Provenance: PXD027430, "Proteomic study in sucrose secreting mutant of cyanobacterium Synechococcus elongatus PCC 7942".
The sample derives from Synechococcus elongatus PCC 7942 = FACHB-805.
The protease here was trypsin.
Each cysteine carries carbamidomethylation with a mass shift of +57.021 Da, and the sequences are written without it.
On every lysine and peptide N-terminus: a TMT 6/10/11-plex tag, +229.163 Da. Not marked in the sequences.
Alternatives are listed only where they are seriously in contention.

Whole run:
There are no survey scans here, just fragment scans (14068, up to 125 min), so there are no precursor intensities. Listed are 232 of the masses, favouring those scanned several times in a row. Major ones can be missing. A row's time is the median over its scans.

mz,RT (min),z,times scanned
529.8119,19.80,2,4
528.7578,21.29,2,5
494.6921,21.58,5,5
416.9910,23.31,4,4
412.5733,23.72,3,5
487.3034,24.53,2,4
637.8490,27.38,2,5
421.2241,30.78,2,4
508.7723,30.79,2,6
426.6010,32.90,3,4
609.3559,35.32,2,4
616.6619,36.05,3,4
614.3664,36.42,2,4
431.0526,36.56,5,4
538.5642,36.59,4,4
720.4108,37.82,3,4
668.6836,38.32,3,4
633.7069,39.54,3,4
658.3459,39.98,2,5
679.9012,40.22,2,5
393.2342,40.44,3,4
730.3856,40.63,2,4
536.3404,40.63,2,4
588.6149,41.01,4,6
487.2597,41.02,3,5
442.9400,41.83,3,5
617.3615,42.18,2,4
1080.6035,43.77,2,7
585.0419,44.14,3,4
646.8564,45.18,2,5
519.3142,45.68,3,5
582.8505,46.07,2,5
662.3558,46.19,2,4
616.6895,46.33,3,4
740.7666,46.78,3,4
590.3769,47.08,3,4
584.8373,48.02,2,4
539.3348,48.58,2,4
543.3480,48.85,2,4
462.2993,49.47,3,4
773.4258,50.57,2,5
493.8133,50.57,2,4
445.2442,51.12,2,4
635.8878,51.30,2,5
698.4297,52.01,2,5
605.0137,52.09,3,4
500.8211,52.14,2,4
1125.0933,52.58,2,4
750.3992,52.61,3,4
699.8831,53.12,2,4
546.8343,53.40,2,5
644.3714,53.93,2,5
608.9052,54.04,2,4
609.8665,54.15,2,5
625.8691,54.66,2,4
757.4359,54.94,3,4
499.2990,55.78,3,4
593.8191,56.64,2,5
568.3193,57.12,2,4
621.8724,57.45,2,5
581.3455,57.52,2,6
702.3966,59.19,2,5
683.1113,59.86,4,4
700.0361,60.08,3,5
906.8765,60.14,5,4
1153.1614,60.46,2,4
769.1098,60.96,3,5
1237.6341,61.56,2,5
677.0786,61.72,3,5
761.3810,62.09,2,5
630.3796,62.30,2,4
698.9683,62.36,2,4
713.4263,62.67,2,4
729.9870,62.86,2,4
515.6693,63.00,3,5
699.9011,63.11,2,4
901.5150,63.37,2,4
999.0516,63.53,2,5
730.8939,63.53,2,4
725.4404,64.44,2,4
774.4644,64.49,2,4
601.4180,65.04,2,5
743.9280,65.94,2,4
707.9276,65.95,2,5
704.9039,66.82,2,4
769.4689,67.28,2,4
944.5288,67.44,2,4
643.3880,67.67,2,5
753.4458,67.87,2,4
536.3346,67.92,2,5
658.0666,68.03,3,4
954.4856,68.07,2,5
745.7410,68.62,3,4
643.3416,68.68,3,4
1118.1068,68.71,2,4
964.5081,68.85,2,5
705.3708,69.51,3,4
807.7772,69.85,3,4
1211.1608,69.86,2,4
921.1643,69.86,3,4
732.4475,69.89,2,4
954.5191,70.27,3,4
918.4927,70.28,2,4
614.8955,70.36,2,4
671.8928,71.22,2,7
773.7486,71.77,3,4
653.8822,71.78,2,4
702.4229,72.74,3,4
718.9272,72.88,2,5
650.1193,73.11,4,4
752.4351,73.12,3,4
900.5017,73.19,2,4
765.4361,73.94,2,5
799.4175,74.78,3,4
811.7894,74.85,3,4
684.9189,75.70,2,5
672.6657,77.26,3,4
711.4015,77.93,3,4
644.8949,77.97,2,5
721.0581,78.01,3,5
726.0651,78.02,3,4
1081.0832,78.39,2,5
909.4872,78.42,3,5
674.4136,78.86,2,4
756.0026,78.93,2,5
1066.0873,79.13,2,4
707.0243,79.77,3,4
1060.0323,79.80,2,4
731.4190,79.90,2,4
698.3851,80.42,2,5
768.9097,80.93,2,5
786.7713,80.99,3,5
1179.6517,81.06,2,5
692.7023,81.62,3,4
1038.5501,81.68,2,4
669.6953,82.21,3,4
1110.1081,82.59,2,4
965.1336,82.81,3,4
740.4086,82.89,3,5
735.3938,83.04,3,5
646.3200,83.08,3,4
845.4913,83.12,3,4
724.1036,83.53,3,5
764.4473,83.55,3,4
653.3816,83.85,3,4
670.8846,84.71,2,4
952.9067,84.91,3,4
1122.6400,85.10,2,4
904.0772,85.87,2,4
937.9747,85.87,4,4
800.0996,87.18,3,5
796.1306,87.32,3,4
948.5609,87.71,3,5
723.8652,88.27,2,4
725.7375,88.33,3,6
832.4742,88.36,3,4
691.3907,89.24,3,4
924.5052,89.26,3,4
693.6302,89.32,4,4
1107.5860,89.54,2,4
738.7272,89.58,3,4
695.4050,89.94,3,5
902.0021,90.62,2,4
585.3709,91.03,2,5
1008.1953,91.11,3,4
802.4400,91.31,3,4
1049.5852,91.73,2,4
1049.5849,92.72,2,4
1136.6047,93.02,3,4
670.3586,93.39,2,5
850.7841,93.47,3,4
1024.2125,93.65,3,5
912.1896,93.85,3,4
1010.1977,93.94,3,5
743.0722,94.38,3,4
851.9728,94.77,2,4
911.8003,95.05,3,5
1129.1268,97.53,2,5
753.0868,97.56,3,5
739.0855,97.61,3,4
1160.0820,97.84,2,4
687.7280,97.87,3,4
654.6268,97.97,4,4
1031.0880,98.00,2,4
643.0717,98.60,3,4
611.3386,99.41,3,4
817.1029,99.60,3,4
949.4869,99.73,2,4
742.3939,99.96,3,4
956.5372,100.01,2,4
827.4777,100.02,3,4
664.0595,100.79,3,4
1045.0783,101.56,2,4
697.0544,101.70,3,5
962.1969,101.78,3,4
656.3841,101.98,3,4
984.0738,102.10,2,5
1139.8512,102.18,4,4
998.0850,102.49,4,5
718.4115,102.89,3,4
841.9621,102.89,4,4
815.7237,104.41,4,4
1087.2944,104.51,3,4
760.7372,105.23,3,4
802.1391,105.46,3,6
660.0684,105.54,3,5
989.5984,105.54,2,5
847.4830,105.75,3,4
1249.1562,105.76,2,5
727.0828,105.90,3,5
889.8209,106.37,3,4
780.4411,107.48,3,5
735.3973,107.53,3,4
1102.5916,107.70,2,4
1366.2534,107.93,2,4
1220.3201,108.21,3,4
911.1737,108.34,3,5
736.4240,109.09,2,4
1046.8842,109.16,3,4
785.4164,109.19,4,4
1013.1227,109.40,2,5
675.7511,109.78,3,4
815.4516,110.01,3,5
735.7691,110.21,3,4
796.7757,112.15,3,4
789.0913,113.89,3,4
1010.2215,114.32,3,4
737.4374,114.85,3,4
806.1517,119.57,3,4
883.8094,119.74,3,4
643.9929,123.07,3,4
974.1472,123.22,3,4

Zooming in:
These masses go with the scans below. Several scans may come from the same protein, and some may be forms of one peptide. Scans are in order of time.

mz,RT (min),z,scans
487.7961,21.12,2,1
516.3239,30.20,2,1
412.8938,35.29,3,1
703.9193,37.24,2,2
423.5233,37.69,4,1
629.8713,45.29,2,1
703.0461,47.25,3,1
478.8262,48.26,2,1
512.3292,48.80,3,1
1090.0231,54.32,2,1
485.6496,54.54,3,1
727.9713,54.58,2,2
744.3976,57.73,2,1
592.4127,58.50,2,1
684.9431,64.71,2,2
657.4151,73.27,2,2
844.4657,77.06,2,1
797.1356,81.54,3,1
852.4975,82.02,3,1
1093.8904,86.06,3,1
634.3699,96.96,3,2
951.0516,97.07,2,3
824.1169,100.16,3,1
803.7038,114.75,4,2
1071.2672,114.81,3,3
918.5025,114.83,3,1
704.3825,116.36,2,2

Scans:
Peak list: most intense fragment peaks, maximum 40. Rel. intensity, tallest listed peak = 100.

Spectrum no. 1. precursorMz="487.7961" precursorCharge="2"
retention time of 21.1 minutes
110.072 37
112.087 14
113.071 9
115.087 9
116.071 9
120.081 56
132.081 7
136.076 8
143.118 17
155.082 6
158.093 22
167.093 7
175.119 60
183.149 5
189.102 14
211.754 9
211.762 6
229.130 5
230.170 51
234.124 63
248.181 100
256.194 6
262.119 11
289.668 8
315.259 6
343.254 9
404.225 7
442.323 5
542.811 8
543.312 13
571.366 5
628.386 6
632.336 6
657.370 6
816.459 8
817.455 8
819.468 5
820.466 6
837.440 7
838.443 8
Assignments: 175.119 -> y1 | 404.225 -> y4 | 632.336 -> y6 | 343.254 -> b1 | 442.323 -> b2 | 571.366 -> b3 | 628.386 -> b4 | 158.093 -> y1-NH3 | 229.130 -> y2-NH3 | 315.259 -> a1 | 112.087 -> imm R-NH3 | 230.170 -> whole tag
ID: IVEGTAR
Match confidence: firm, 99%

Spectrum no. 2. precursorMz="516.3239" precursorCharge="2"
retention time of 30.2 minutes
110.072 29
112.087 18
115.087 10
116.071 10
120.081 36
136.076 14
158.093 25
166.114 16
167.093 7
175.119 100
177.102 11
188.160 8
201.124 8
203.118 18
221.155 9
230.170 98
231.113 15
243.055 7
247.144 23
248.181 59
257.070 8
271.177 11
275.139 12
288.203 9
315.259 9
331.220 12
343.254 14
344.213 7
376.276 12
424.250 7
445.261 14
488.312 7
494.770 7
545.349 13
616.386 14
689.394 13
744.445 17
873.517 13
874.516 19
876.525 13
Assignments: 175.119 -> y1 | 288.203 -> y2 | 689.394 -> y6 | 343.254 -> b1 | 545.349 -> b3 | 616.386 -> b4 | 744.445 -> b5 | 158.093 -> y1-NH3 | 271.177 -> y2-NH3 | 315.259 -> a1 | 112.087 -> imm R-NH3 | 230.170 -> whole tag
ID: ITTAQLR
Match confidence: firm, 99%

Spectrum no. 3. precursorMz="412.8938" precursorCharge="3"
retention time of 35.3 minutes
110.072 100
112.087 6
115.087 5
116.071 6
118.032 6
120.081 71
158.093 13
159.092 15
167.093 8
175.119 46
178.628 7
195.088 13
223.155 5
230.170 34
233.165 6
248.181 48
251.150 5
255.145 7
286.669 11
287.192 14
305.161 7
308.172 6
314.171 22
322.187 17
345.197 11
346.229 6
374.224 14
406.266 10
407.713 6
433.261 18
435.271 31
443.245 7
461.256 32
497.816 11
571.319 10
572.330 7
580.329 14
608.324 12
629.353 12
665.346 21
Assignments: 175.119 -> y1 | 322.187 -> y2 | 435.271 -> y3 | 572.330 -> y4 | 286.669 -> y4^2 | 629.353 -> y5 | 287.192 -> b1 | 374.224 -> b2 | 461.256 -> b3 | 608.324 -> b4 | 665.346 -> b5 | 158.093 -> y1-NH3 | 305.161 -> y2-NH3 | 443.245 -> b3-H2O | 346.229 -> a2 | 433.261 -> a3 | 580.329 -> a4 | 167.093 -> internal GH-CO | 195.088 -> internal GH | 223.155 -> internal HL-CO | 251.150 -> internal HL | 308.172 -> internal GHL | 110.072 -> imm H | 112.087 -> imm R-NH3 | 120.081 -> imm F | 230.170 -> whole tag
ID: GSSFGHLFR
Match confidence: firm, 99%

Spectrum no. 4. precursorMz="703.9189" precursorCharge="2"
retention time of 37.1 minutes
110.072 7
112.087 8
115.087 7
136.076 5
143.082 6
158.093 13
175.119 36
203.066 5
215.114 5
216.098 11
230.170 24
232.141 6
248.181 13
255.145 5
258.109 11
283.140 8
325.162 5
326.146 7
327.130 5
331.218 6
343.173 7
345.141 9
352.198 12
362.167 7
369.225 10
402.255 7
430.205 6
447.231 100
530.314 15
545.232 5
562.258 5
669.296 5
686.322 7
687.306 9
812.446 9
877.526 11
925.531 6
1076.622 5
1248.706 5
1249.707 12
Assignments: 175.119 -> y1 | 369.225 -> y3 | 877.526 -> y8 | 1076.622 -> y10 | 331.218 -> b1 | 402.255 -> b2 | 530.314 -> b3 | 812.446 -> b6 | 925.531 -> b7 | 158.093 -> y1-NH3 | 255.145 -> y2-NH3 | 352.198 -> y3-NH3 | 283.140 -> internal QPG | 112.087 -> imm R-NH3 | 230.170 -> whole tag
ID: TAQPGQILPPR
Match confidence: firm, 99%

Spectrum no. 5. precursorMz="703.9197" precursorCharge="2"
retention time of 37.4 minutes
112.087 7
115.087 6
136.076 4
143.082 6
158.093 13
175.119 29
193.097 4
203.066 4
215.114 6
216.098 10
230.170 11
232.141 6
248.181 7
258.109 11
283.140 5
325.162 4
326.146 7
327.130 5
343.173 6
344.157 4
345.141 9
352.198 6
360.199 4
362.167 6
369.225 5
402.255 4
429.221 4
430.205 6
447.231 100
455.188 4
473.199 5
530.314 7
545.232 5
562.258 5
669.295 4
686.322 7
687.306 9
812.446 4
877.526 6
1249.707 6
The same precursor as scan 4 and at about the same time. Recurring here: scan 4's b2, b3, b6, y1, y3 and y8.
Assignments: 175.119 -> y1 | 369.225 -> y3 | 877.526 -> y8 | 402.255 -> b2 | 530.314 -> b3 | 812.446 -> b6 | 158.093 -> y1-NH3 | 352.198 -> y3-NH3 | 283.140 -> internal QPG | 112.087 -> imm R-NH3 | 230.170 -> whole tag
ID: TAQPGQILPPR
Match confidence: firm, 99%

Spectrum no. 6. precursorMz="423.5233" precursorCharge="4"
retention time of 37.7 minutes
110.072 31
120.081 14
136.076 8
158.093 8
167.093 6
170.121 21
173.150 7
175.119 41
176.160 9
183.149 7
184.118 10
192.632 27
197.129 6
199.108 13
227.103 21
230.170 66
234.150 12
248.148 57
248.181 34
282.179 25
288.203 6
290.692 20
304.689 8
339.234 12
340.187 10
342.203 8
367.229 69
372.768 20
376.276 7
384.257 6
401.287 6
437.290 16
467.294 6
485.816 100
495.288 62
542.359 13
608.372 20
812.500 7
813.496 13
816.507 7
Assignments: 175.119 -> y1 | 372.768 -> y4^2 | 437.290 -> y5^2 | 485.816 -> y6^2 | 542.359 -> y7^2 | 367.229 -> b1 | 184.118 -> b1^2 | 495.288 -> b2 | 248.148 -> b2^2 | 608.372 -> b3 | 304.689 -> b3^2 | 158.093 -> y1-NH3 | 339.234 -> a1 | 467.294 -> a2 | 199.108 -> internal PE-CO | 227.103 -> internal PE | 340.187 -> internal LPE | 342.203 -> internal ELV | 110.072 -> imm H | 230.170 -> whole tag
ID: HQLLPELVKR
Match confidence: firm, 99%

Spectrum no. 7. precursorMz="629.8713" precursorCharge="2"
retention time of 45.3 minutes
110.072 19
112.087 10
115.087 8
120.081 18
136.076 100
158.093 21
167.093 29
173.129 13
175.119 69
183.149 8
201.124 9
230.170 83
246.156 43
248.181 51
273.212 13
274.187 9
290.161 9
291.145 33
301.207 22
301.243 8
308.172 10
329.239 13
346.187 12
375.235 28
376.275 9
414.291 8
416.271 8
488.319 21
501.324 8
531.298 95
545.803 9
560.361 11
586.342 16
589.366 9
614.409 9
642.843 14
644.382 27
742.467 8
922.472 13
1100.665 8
Assignments: 175.119 -> y1 | 246.156 -> y2 | 301.207 -> b1 | 501.324 -> b3 | 614.409 -> b4 | 742.467 -> b5 | 158.093 -> y1-NH3 | 273.212 -> a1 | 112.087 -> imm R-NH3 | 230.170 -> whole tag
ID: ASLLQVGDAR
Match confidence: firm, 98%

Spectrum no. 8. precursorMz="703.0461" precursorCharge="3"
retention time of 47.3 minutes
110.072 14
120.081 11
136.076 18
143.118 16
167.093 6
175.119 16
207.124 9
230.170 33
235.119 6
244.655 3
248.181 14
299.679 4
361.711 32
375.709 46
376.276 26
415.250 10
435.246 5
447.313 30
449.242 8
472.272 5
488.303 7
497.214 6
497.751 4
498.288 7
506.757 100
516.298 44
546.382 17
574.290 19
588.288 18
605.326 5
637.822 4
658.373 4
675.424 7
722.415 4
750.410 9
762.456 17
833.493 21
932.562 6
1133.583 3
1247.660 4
Assignments: 376.276 -> y1 | 447.313 -> y2 | 546.382 -> y3 | 675.424 -> y4 | 762.456 -> y5 | 833.493 -> y6 | 932.562 -> y7 | 415.250 -> b2 | 516.298 -> b3 | 750.410 -> b5 | 375.709 -> b5^2 | 449.242 -> b6^2 | 506.757 -> b7^2 | 588.288 -> b8^2 | 637.822 -> b9^2 | 498.288 -> b3-H2O | 497.751 -> b7-H2O^2 | 488.303 -> a3 | 722.415 -> a5 | 207.124 -> internal PH-CO | 235.119 -> internal PH | 497.214 -> internal PHFD | 110.072 -> imm H | 120.081 -> imm F | 136.076 -> imm Y | 230.170 -> whole tag
ID: GQTPHFDYVASEVAK
Match confidence: firm, 99%

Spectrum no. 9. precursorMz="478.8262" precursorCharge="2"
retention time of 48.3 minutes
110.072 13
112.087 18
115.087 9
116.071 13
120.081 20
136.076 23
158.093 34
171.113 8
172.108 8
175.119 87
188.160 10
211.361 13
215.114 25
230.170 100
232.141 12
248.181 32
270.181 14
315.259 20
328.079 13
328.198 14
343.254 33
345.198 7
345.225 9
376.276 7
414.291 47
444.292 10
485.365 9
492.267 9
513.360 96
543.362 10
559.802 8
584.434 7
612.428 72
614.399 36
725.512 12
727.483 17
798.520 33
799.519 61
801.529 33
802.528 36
Assignments: 175.119 -> y1 | 232.141 -> y2 | 345.225 -> y3 | 444.292 -> y4 | 543.362 -> y5 | 614.399 -> y6 | 343.254 -> b1 | 414.291 -> b2 | 513.360 -> b3 | 612.428 -> b4 | 725.512 -> b5 | 158.093 -> y1-NH3 | 215.114 -> y2-NH3 | 328.198 -> y3-NH3 | 315.259 -> a1 | 485.365 -> a3 | 584.434 -> a4 | 171.113 -> internal AV | 270.181 -> internal AVV | 112.087 -> imm R-NH3 | 230.170 -> whole tag
ID: LAVVIGR
Match confidence: firm, 99%

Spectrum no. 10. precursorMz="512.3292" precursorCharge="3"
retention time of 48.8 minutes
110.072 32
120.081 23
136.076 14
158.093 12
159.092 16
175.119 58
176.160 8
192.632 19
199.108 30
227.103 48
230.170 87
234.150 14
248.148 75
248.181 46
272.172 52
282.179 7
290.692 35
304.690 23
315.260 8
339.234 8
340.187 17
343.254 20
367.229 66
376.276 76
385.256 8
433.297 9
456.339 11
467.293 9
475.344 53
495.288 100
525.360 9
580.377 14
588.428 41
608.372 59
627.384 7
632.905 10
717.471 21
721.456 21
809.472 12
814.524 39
Compared with scan 6, the neutral mass is about 156.10 Da lighter. Recurring here: that scan's b1, b2, b2^2, b3 and b3^2.
Assignments: 376.276 -> y1 | 475.344 -> y2 | 588.428 -> y3 | 717.471 -> y4 | 814.524 -> y5 | 367.229 -> b1 | 495.288 -> b2 | 248.148 -> b2^2 | 608.372 -> b3 | 304.690 -> b3^2 | 721.456 -> b4 | 339.234 -> a1 | 467.293 -> a2 | 580.377 -> a3 | 199.108 -> internal PE-CO | 227.103 -> internal PE | 340.187 -> internal LPE | 110.072 -> imm H | 230.170 -> whole tag
ID: HQLLPELVK
Match confidence: firm, 99%

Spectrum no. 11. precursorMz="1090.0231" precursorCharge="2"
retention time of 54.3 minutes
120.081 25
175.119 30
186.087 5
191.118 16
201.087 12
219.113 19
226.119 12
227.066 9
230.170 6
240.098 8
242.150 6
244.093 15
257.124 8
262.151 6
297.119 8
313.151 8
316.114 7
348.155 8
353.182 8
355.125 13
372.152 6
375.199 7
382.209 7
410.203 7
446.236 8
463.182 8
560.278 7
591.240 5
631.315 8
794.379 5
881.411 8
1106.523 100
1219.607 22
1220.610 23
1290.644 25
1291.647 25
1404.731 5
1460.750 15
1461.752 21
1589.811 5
Assignments: none made
ID: no reliable match

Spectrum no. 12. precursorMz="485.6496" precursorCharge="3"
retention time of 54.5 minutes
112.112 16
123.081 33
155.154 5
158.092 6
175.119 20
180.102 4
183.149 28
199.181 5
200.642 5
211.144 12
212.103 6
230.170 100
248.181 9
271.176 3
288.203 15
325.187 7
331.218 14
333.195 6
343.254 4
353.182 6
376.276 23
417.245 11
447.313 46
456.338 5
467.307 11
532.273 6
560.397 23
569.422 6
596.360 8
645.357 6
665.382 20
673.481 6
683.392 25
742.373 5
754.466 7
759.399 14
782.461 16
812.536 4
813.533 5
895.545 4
Assignments: 376.276 -> y1 | 447.313 -> y2 | 560.397 -> y3 | 673.481 -> y4 | 331.218 -> b1 | 596.360 -> b4 | 683.392 -> b5 | 782.461 -> b6 | 895.545 -> b7 | 665.382 -> b5-H2O | 754.466 -> a6 | 353.182 -> internal PPAS | 230.170 -> whole tag
ID: TPPASVLIAK
Match confidence: firm, 99%

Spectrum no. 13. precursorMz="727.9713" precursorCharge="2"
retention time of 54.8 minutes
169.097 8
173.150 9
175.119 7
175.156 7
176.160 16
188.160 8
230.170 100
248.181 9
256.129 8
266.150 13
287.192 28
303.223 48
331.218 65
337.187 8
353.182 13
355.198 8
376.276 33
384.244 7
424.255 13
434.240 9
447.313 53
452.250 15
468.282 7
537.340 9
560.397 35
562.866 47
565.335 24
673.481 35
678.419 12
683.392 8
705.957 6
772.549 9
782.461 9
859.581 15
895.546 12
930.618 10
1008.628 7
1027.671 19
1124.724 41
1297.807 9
Same neutral mass as scan 12, in a different charge state and at about the same time. Recurring here: scan 12's b1, b5, b6, b7, y1, y2, y3 and y4.
Assignments: 376.276 -> y1 | 447.313 -> y2 | 560.397 -> y3 | 673.481 -> y4 | 772.549 -> y5 | 859.581 -> y6 | 930.618 -> y7 | 1027.671 -> y8 | 1124.724 -> y9 | 562.866 -> y9^2 | 331.218 -> b1 | 683.392 -> b5 | 782.461 -> b6 | 895.546 -> b7 | 1008.628 -> b8 | 303.223 -> a1 | 169.097 -> internal PA | 256.129 -> internal PAS | 266.150 -> internal PPA | 353.182 -> internal PPAS | 355.198 -> internal PASV | 452.250 -> internal PPASV | 468.282 -> internal PASVL | 565.335 -> internal PPASVL | 230.170 -> whole tag
ID: TPPASVLIAK
Match confidence: firm, 99%

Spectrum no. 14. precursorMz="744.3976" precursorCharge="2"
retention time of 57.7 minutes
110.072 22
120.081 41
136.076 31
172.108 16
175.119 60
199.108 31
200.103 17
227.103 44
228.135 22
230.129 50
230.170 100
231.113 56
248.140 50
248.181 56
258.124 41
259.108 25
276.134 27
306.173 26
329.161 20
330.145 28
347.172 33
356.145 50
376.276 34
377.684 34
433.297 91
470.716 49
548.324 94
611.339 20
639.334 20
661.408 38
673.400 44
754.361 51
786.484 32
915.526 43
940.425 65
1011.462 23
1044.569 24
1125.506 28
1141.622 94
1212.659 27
Assignments: 175.119 -> y1 | 347.172 -> y3 | 1141.622 -> b9 | 329.161 -> y3-H2O | 330.145 -> y3-NH3 | 230.170 -> whole tag
ID: GGELEVEVVGDR
Match confidence: tentative, 60%
Competing matches: another sequence or form (tentative, 40%)

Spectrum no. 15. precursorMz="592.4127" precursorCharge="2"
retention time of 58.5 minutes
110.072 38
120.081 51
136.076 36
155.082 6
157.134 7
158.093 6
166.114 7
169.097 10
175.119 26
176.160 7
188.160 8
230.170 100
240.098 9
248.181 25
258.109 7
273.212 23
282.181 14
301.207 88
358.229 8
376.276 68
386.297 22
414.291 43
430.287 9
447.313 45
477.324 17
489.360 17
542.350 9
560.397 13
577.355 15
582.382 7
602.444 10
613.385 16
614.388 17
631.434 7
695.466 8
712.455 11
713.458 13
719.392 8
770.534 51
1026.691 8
Assignments: 376.276 -> y1 | 489.360 -> y2 | 602.444 -> y3 | 770.534 -> y5 | 301.207 -> b1 | 414.291 -> b2 | 582.382 -> b4 | 695.466 -> b5 | 273.212 -> a1 | 386.297 -> a2 | 282.181 -> internal IPA | 230.170 -> whole tag
ID: AIPALIK
Match confidence: firm, 99%

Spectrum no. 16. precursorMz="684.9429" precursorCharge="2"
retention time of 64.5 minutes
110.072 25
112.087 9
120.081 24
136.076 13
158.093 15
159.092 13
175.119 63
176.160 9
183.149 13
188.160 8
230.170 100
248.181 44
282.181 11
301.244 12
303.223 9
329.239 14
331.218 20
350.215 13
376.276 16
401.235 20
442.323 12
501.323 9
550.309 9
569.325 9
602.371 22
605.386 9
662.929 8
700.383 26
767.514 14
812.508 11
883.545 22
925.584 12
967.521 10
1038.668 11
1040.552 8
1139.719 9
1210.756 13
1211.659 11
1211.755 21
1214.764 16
Assignments: 175.119 -> y1 | 767.514 -> y7 | 925.584 -> y9 | 1038.668 -> y10 | 331.218 -> b1 | 501.323 -> b3 | 602.371 -> b4 | 812.508 -> b6 | 883.545 -> b7 | 158.093 -> y1-NH3 | 303.223 -> a1 | 282.181 -> internal PIA | 112.087 -> imm R-NH3 | 230.170 -> whole tag
ID: TLGTPIAIVVR
Match confidence: firm, 99%

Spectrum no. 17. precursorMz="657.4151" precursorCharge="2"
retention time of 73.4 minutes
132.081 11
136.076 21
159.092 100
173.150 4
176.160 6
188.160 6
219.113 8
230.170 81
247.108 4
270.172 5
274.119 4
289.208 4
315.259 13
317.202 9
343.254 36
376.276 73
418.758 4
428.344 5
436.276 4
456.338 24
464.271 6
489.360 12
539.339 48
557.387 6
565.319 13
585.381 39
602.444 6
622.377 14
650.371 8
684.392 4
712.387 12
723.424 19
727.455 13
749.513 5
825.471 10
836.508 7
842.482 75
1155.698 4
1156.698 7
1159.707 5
Assignments: 376.276 -> y1 | 489.360 -> y2 | 602.444 -> y3 | 749.513 -> y4 | 317.202 -> b1 | 464.271 -> b2 | 565.319 -> b3 | 712.387 -> b4 | 825.471 -> b5 | 289.208 -> a1 | 436.276 -> a2 | 684.392 -> a4 | 230.170 -> whole tag
ID: SFTFILK
Match confidence: firm, 99%

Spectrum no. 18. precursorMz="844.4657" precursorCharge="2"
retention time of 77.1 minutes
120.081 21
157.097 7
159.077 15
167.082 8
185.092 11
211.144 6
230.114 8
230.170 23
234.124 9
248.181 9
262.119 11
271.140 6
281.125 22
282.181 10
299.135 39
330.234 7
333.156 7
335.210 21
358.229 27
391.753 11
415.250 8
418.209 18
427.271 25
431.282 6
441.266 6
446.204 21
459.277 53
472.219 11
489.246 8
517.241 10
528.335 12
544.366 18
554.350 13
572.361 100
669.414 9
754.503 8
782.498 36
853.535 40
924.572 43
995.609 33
Assignments: 358.229 -> b1 | 459.277 -> b2 | 572.361 -> b3 | 669.414 -> b4 | 782.498 -> b5 | 853.535 -> b6 | 924.572 -> b7 | 995.609 -> b8 | 159.077 -> y2-H2O | 230.114 -> y3-H2O | 441.266 -> b2-H2O | 554.350 -> b3-H2O | 330.234 -> a1 | 431.282 -> a2 | 544.366 -> a3 | 754.503 -> a5 | 157.097 -> internal PS-CO | 167.082 -> internal PS-H2O | 185.092 -> internal PS | 211.144 -> internal LP | 234.124 -> internal NF-CO | 262.119 -> internal NF | 281.125 -> internal PSN-H2O | 282.181 -> internal PLA | 299.135 -> internal PSN | 333.156 -> internal NFA | 446.204 -> internal PSNF | 517.241 -> internal PSNFA | 120.081 -> imm F | 230.170 -> whole tag
ID: QTLPLAAAPSNFAGT
Match confidence: firm, 99%

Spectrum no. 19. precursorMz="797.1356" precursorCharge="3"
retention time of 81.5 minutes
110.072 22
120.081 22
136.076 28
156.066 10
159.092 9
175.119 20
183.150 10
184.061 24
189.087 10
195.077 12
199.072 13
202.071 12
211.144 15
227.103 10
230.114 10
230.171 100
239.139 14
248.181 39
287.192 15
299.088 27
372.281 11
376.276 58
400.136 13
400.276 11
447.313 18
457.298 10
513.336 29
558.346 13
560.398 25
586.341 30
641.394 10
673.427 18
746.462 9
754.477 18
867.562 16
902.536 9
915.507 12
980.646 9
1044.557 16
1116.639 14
Assignments: 376.276 -> y1 | 447.313 -> y2 | 560.398 -> y3 | 746.462 -> y5 | 673.427 -> y8^2 | 902.536 -> y12^2 | 287.192 -> b1 | 400.276 -> b2 | 457.298 -> b3 | 586.341 -> b4 | 1044.557 -> b8 | 915.507 -> b13^2 | 372.281 -> a2 | 558.346 -> a4 | 120.081 -> imm F | 230.171 -> whole tag
ID: GLGEPVFDKLEADLAK
Match confidence: firm, 99%

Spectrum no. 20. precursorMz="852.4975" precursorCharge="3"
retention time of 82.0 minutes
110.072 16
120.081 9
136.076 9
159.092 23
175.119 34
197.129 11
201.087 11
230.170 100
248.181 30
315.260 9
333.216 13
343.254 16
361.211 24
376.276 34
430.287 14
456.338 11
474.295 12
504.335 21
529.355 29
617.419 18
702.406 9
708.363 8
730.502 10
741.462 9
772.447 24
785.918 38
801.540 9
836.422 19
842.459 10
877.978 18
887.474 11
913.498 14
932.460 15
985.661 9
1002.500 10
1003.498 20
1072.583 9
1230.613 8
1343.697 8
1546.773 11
Assignments: 376.276 -> y1 | 504.335 -> y2 | 617.419 -> y3 | 730.502 -> y4 | 801.540 -> y5 | 985.661 -> y7 | 772.447 -> y12^2 | 343.254 -> b1 | 456.338 -> b2 | 785.918 -> b12^2 | 842.459 -> b13^2 | 877.978 -> b14^2 | 913.498 -> b15^2 | 315.260 -> a1 | 230.170 -> whole tag
ID: LLVGDREVQESDLAALLQK
Match confidence: firm, 99%
Looks chimeric with: MILDDDAWQIVR/2 at m/z 852.45, with 175.119 -> y1 | 474.295 -> b2 | 702.406 -> b4 | 887.474 -> y7 | 932.460 -> b6 | 1002.500 -> y8 | 1003.498 -> b7 | 1230.613 -> y10 | 1343.697 -> y11

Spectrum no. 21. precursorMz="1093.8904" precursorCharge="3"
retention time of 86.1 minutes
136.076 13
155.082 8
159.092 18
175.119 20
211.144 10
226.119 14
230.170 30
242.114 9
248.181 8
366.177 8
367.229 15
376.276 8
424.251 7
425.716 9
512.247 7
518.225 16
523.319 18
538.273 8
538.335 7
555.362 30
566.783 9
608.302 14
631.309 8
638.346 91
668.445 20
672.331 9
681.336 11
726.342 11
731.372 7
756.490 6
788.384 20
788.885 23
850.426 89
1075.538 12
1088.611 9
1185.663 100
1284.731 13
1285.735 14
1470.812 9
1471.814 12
Assignments: 175.119 -> y1 | 555.362 -> y5 | 668.445 -> y6 | 1088.611 -> y10 | 1185.663 -> y11 | 1284.731 -> y12 | 1470.812 -> y13 | 367.229 -> b1 | 424.251 -> b2 | 523.319 -> b3 | 638.346 -> b4 | 850.426 -> b6 | 425.716 -> b6^2 | 1075.538 -> b8 | 538.273 -> b8^2 | 566.783 -> b9^2 | 681.336 -> b11^2 | 788.384 -> b13^2 | 538.335 -> y5-NH3 | 608.302 -> b10-H2O^2 | 672.331 -> b11-H2O^2 | 155.082 -> internal PG | 211.144 -> internal IP | 226.119 -> internal PQ | 242.114 -> internal PGS | 512.247 -> internal PQGTQ | 518.225 -> internal PGSFE | 631.309 -> internal PGSFEI | 136.076 -> imm Y | 159.092 -> imm W | 230.170 -> whole tag | 788.885 -> b13^2 13C | 1285.735 -> y12 13C | 1471.814 -> y13 13C
ID: HGVDPDPQGTQVDYAWVPGSFEIPLVAR
Match confidence: firm, 99%

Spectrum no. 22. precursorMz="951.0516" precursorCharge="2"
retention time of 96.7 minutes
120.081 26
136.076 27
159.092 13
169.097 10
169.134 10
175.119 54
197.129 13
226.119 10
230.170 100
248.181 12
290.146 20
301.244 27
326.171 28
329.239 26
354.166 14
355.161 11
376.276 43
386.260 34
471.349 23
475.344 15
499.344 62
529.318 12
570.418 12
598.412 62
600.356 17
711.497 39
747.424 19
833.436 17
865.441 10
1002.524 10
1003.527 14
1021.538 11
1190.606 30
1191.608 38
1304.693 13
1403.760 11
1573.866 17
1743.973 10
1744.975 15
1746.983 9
Assignments: 175.119 -> y1 | 290.146 -> y2 | 865.441 -> y7 | 1190.606 -> y10 | 329.239 -> b1 | 386.260 -> b2 | 499.344 -> b3 | 598.412 -> b4 | 711.497 -> b5 | 301.244 -> a1 | 471.349 -> a3 | 570.418 -> a4 | 169.134 -> internal PV-CO | 197.129 -> internal PV | 326.171 -> internal PVE | 120.081 -> imm F | 230.170 -> whole tag | 1191.608 -> y10 13C
ID: VGLVIPVEISVFEDR
Match confidence: firm, 99%

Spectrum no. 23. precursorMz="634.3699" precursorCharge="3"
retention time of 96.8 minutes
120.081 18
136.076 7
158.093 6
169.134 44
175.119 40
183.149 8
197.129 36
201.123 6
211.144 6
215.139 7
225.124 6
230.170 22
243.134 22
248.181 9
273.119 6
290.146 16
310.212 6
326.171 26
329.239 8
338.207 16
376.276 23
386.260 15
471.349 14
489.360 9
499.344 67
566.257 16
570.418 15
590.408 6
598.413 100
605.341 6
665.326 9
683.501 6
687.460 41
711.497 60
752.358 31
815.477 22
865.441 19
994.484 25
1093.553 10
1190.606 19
The same neutral mass as scan 22, at another charge and at about the same time. Shared peaks include scan 22's b2, b3, b4, b5, y1, y2, y7 and y10.
Assignments: 175.119 -> y1 | 290.146 -> y2 | 566.257 -> y4 | 665.326 -> y5 | 752.358 -> y6 | 865.441 -> y7 | 994.484 -> y8 | 1093.553 -> y9 | 1190.606 -> y10 | 329.239 -> b1 | 386.260 -> b2 | 499.344 -> b3 | 598.413 -> b4 | 711.497 -> b5 | 158.093 -> y1-NH3 | 273.119 -> y2-NH3 | 471.349 -> a3 | 570.418 -> a4 | 683.501 -> a5 | 169.134 -> internal PV-CO | 183.149 -> internal IP-CO | 197.129 -> internal PV | 201.123 -> internal IS | 211.144 -> internal IP | 215.139 -> internal EI-CO | 225.124 -> internal EI-H2O | 243.134 -> internal EI | 310.212 -> internal VIP | 326.171 -> internal PVE | 120.081 -> imm F | 230.170 -> whole tag
ID: VGLVIPVEISVFEDR
Match confidence: firm, 99%

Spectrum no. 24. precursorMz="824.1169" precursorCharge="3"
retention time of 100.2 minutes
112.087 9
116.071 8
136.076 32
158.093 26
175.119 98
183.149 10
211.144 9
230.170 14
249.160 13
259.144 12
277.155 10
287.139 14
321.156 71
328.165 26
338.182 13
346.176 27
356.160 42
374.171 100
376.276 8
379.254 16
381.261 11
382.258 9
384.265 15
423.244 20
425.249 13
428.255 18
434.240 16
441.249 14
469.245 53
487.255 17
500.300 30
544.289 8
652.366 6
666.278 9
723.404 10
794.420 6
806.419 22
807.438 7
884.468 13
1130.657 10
Assignments: 175.119 -> y1 | 807.438 -> y7 | 1130.657 -> y10 | 884.468 -> b7 | 158.093 -> y1-NH3 | 112.087 -> imm R-NH3 | 136.076 -> imm Y | 230.170 -> whole tag
ID: QTGPAAELLDDPLLGELYLGR
Match confidence: tentative, 60%
Competing matches: another sequence or form (tentative, 40%)

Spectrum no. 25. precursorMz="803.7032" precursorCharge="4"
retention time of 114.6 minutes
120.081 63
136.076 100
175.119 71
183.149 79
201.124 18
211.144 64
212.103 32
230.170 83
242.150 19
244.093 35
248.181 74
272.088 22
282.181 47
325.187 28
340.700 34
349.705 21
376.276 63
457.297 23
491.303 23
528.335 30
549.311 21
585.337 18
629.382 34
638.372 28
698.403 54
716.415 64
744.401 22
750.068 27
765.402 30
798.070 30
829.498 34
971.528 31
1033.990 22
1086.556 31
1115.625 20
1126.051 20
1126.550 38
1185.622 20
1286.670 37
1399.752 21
Assignments: 175.119 -> y1 | 744.401 -> y6 | 971.528 -> y8 | 1086.556 -> y9 | 1185.622 -> y10 | 1286.670 -> y11 | 1399.752 -> y12 | 457.297 -> b3 | 528.335 -> b4 | 629.382 -> b5 | 716.415 -> b6 | 829.498 -> b7 | 1115.625 -> b10 | 698.403 -> b6-H2O | 242.150 -> internal VAA | 282.181 -> internal PIA | 585.337 -> internal PIAFGV | 120.081 -> imm F | 230.170 -> whole tag
ID: GVAATSLQTGIPIAFGVLTVDNLQQALER
Match confidence: good, 90%

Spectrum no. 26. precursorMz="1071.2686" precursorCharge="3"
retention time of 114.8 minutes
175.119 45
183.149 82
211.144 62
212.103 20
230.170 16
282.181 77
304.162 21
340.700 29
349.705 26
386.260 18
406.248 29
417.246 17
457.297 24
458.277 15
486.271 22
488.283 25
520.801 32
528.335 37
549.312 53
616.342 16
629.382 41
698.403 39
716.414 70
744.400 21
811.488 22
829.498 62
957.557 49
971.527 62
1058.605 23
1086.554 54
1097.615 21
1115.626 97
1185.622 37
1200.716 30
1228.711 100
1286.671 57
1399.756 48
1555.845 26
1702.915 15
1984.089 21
Same neutral mass as scan 25, at another charge and at about the same time. The peaks in common include scan 25's b10, y1, y6, y8, y9, y10, y11 and y12.
Assignments: 175.119 -> y1 | 304.162 -> y2 | 417.246 -> y3 | 488.283 -> y4 | 616.342 -> y5 | 744.400 -> y6 | 971.527 -> y8 | 486.271 -> y8^2 | 1086.554 -> y9 | 1185.622 -> y10 | 1286.671 -> y11 | 1399.756 -> y12 | 1555.845 -> y14 | 1702.915 -> y15 | 1984.089 -> y18 | 386.260 -> b2 | 457.297 -> b3 | 528.335 -> b4 | 629.382 -> b5 | 716.414 -> b6 | 829.498 -> b7 | 957.557 -> b8 | 1058.605 -> b9 | 1115.626 -> b10 | 1228.711 -> b11 | 698.403 -> b6-H2O | 811.488 -> b7-H2O | 1097.615 -> b10-H2O | 1200.716 -> a11 | 183.149 -> internal IP-CO | 211.144 -> internal IP | 282.181 -> internal PIA | 230.170 -> whole tag
ID: GVAATSLQTGIPIAFGVLTVDNLQQALER
Match confidence: firm, 99%

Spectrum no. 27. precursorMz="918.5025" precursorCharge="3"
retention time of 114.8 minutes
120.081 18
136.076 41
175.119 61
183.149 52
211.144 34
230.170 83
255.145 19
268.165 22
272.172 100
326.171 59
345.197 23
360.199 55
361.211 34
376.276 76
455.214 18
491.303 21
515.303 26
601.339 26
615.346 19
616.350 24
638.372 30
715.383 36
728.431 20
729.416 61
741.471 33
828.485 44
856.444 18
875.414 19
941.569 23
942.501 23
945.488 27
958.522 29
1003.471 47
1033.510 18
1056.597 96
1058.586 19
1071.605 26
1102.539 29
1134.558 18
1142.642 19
Assignments: 175.119 -> y1 | 272.172 -> y2 | 615.346 -> y5 | 728.431 -> y6 | 958.522 -> y8 | 1071.605 -> y9 | 1142.642 -> y10 | 361.211 -> b1 | 729.416 -> b5 | 828.485 -> b6 | 941.569 -> b7 | 1056.597 -> b8 | 255.145 -> y2-NH3 | 326.171 -> internal LDP | 455.214 -> internal PLDE | 230.170 -> whole tag
ID: MPVTAVLDPLDETALTEILTEPR
Match confidence: firm, 99%
Looks chimeric with: ELEGGCQVPIGVNTAIADGTLTLTGMVASLDGQR/4 at m/z 918.98, with 360.199 -> y3 | 601.339 -> b3 | 715.383 -> b5 | 875.414 -> b6 | 1003.471 -> b7 | 1033.510 -> y10 | 1102.539 -> b8 | 1134.558 -> y11

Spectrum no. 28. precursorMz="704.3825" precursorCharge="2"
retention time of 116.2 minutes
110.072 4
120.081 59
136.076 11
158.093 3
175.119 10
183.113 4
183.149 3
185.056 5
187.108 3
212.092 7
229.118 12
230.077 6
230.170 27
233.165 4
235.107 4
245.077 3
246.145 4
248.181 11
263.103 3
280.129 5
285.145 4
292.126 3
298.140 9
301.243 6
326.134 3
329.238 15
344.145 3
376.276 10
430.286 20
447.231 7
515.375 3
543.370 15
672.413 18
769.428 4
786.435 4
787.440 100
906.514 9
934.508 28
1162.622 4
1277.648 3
Assignments: 246.145 -> y2 | 329.238 -> b1 | 430.286 -> b2 | 543.370 -> b3 | 672.413 -> b4 | 787.440 -> b5 | 934.508 -> b6 | 1162.622 -> b8 | 229.118 -> y2-NH3 | 344.145 -> y3-NH3 | 769.428 -> b5-H2O | 301.243 -> a1 | 515.375 -> a3 | 906.514 -> a6 | 230.077 -> internal DN | 235.107 -> internal DF-CO | 245.077 -> internal ED | 263.103 -> internal DF | 120.081 -> imm F | 230.170 -> whole tag
ID: VTIEDFIDNL
Match confidence: firm, 99%

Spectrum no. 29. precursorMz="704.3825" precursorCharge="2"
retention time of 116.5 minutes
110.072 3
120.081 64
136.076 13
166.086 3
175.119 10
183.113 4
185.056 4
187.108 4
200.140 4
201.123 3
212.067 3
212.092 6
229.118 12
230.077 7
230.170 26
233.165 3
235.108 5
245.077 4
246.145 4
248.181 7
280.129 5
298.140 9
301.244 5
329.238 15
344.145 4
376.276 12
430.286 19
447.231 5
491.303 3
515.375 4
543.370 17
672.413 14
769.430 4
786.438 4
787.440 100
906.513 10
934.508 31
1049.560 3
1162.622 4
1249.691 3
Same precursor as scan 28 and at about the same time. Recurring here: scan 28's b1, b2, b3, b4, b5, b6, b8 and y2.
Assignments: 246.145 -> y2 | 329.238 -> b1 | 430.286 -> b2 | 543.370 -> b3 | 672.413 -> b4 | 787.440 -> b5 | 934.508 -> b6 | 1162.622 -> b8 | 229.118 -> y2-NH3 | 344.145 -> y3-NH3 | 769.430 -> b5-H2O | 301.244 -> a1 | 515.375 -> a3 | 906.513 -> a6 | 230.077 -> internal DN | 245.077 -> internal ED | 120.081 -> imm F | 230.170 -> whole tag
ID: VTIEDFIDNL
Match confidence: firm, 99%

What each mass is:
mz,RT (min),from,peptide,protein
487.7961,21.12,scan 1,IVEGTAR,rplK
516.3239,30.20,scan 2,ITTAQLR,rplK
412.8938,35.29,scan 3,GSSFGHLFR,aroC
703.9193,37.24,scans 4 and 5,TAQPGQILPPR,peptidylprolyl isomerase (Q31LY3)
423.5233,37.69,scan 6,HQLLPELVKR,peptidylprolyl isomerase (Q31LY3)
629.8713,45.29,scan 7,ASLLQVGDAR,Armadillo:PBS lyase HEAT-like repeat (Q31MD7)
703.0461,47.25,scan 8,GQTPHFDYVASEVAK,ribH
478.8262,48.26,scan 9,LAVVIGR,ribH
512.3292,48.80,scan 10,HQLLPELVK,peptidylprolyl isomerase (Q31LY3)
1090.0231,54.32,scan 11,not assigned,-
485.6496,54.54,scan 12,TPPASVLIAK,rplK
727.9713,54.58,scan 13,TPPASVLIAK,rplK
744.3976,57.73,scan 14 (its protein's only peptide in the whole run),GGELEVEVVGDR (uncertain),"Phenazine biosynthesis PhzC/PhzF protein (Q31MU1), if the peptide is right (rests on one peptide)"
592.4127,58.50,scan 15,AIPALIK,Armadillo:PBS lyase HEAT-like repeat (Q31MD7)
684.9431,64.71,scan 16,TLGTPIAIVVR,aroC
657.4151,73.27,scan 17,SFTFILK,rplK
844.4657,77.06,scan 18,QTLPLAAAPSNFAGT,ribH
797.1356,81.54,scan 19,GLGEPVFDKLEADLAK,aroC
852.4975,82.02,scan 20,LLVGDREVQESDLAALLQK,peptidylprolyl isomerase (Q31LY3)
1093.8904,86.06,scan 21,HGVDPDPQGTQVDYAWVPGSFEIPLVAR,ribH
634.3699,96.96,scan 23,VGLVIPVEISVFEDR,rplK
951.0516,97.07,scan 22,VGLVIPVEISVFEDR,rplK
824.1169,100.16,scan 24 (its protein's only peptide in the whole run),QTGPAAELLDDPLLGELYLGR (uncertain),"ATPase (Q31Q22), if the peptide is right (rests on one peptide)"
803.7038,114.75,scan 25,GVAATSLQTGIPIAFGVLTVDNLQQALER,ribH
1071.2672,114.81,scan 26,GVAATSLQTGIPIAFGVLTVDNLQQALER,ribH
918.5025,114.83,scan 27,MPVTAVLDPLDETALTEILTEPR,clpX
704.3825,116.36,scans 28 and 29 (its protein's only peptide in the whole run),VTIEDFIDNL,YcfA-like (Q31PW9) (rests on one peptide)

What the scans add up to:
- Scans 1, 2, 12, 13, 17, 22 and 23: 5 peptides of Large ribosomal subunit protein uL11 (rplK, Q31QK3). These scans cover residues 50-81, 100-106 and 127-133 of its 141 residues.
- Scans 3, 16 and 19: 3 peptides of Chorismate synthase (aroC, Q31RS5). These scans cover residues 2-10, 75-85 and 220-235 of its 362 residues.
- Scans 4, 5, 6, 10 and 20: 4 peptides of peptidylprolyl isomerase (Synpcc7942_1906, Q31LY3). These scans cover residues 12-40 and 189-199 of its 246 residues.
- Scans 7 and 15: 2 peptides of Armadillo:PBS lyase HEAT-like repeat (Synpcc7942_1752, Q31MD7). These scans cover residues 64-70 and 226-235 of its 250 residues.
- Scans 8, 9, 18, 21, 25 and 26: 5 peptides of 6,7-dimethyl-8-ribityllumazine synthase (ribH, Q31KZ5). These scans cover residues 16-22, 42-69, 89-132 and 167-181 of its 181 residues.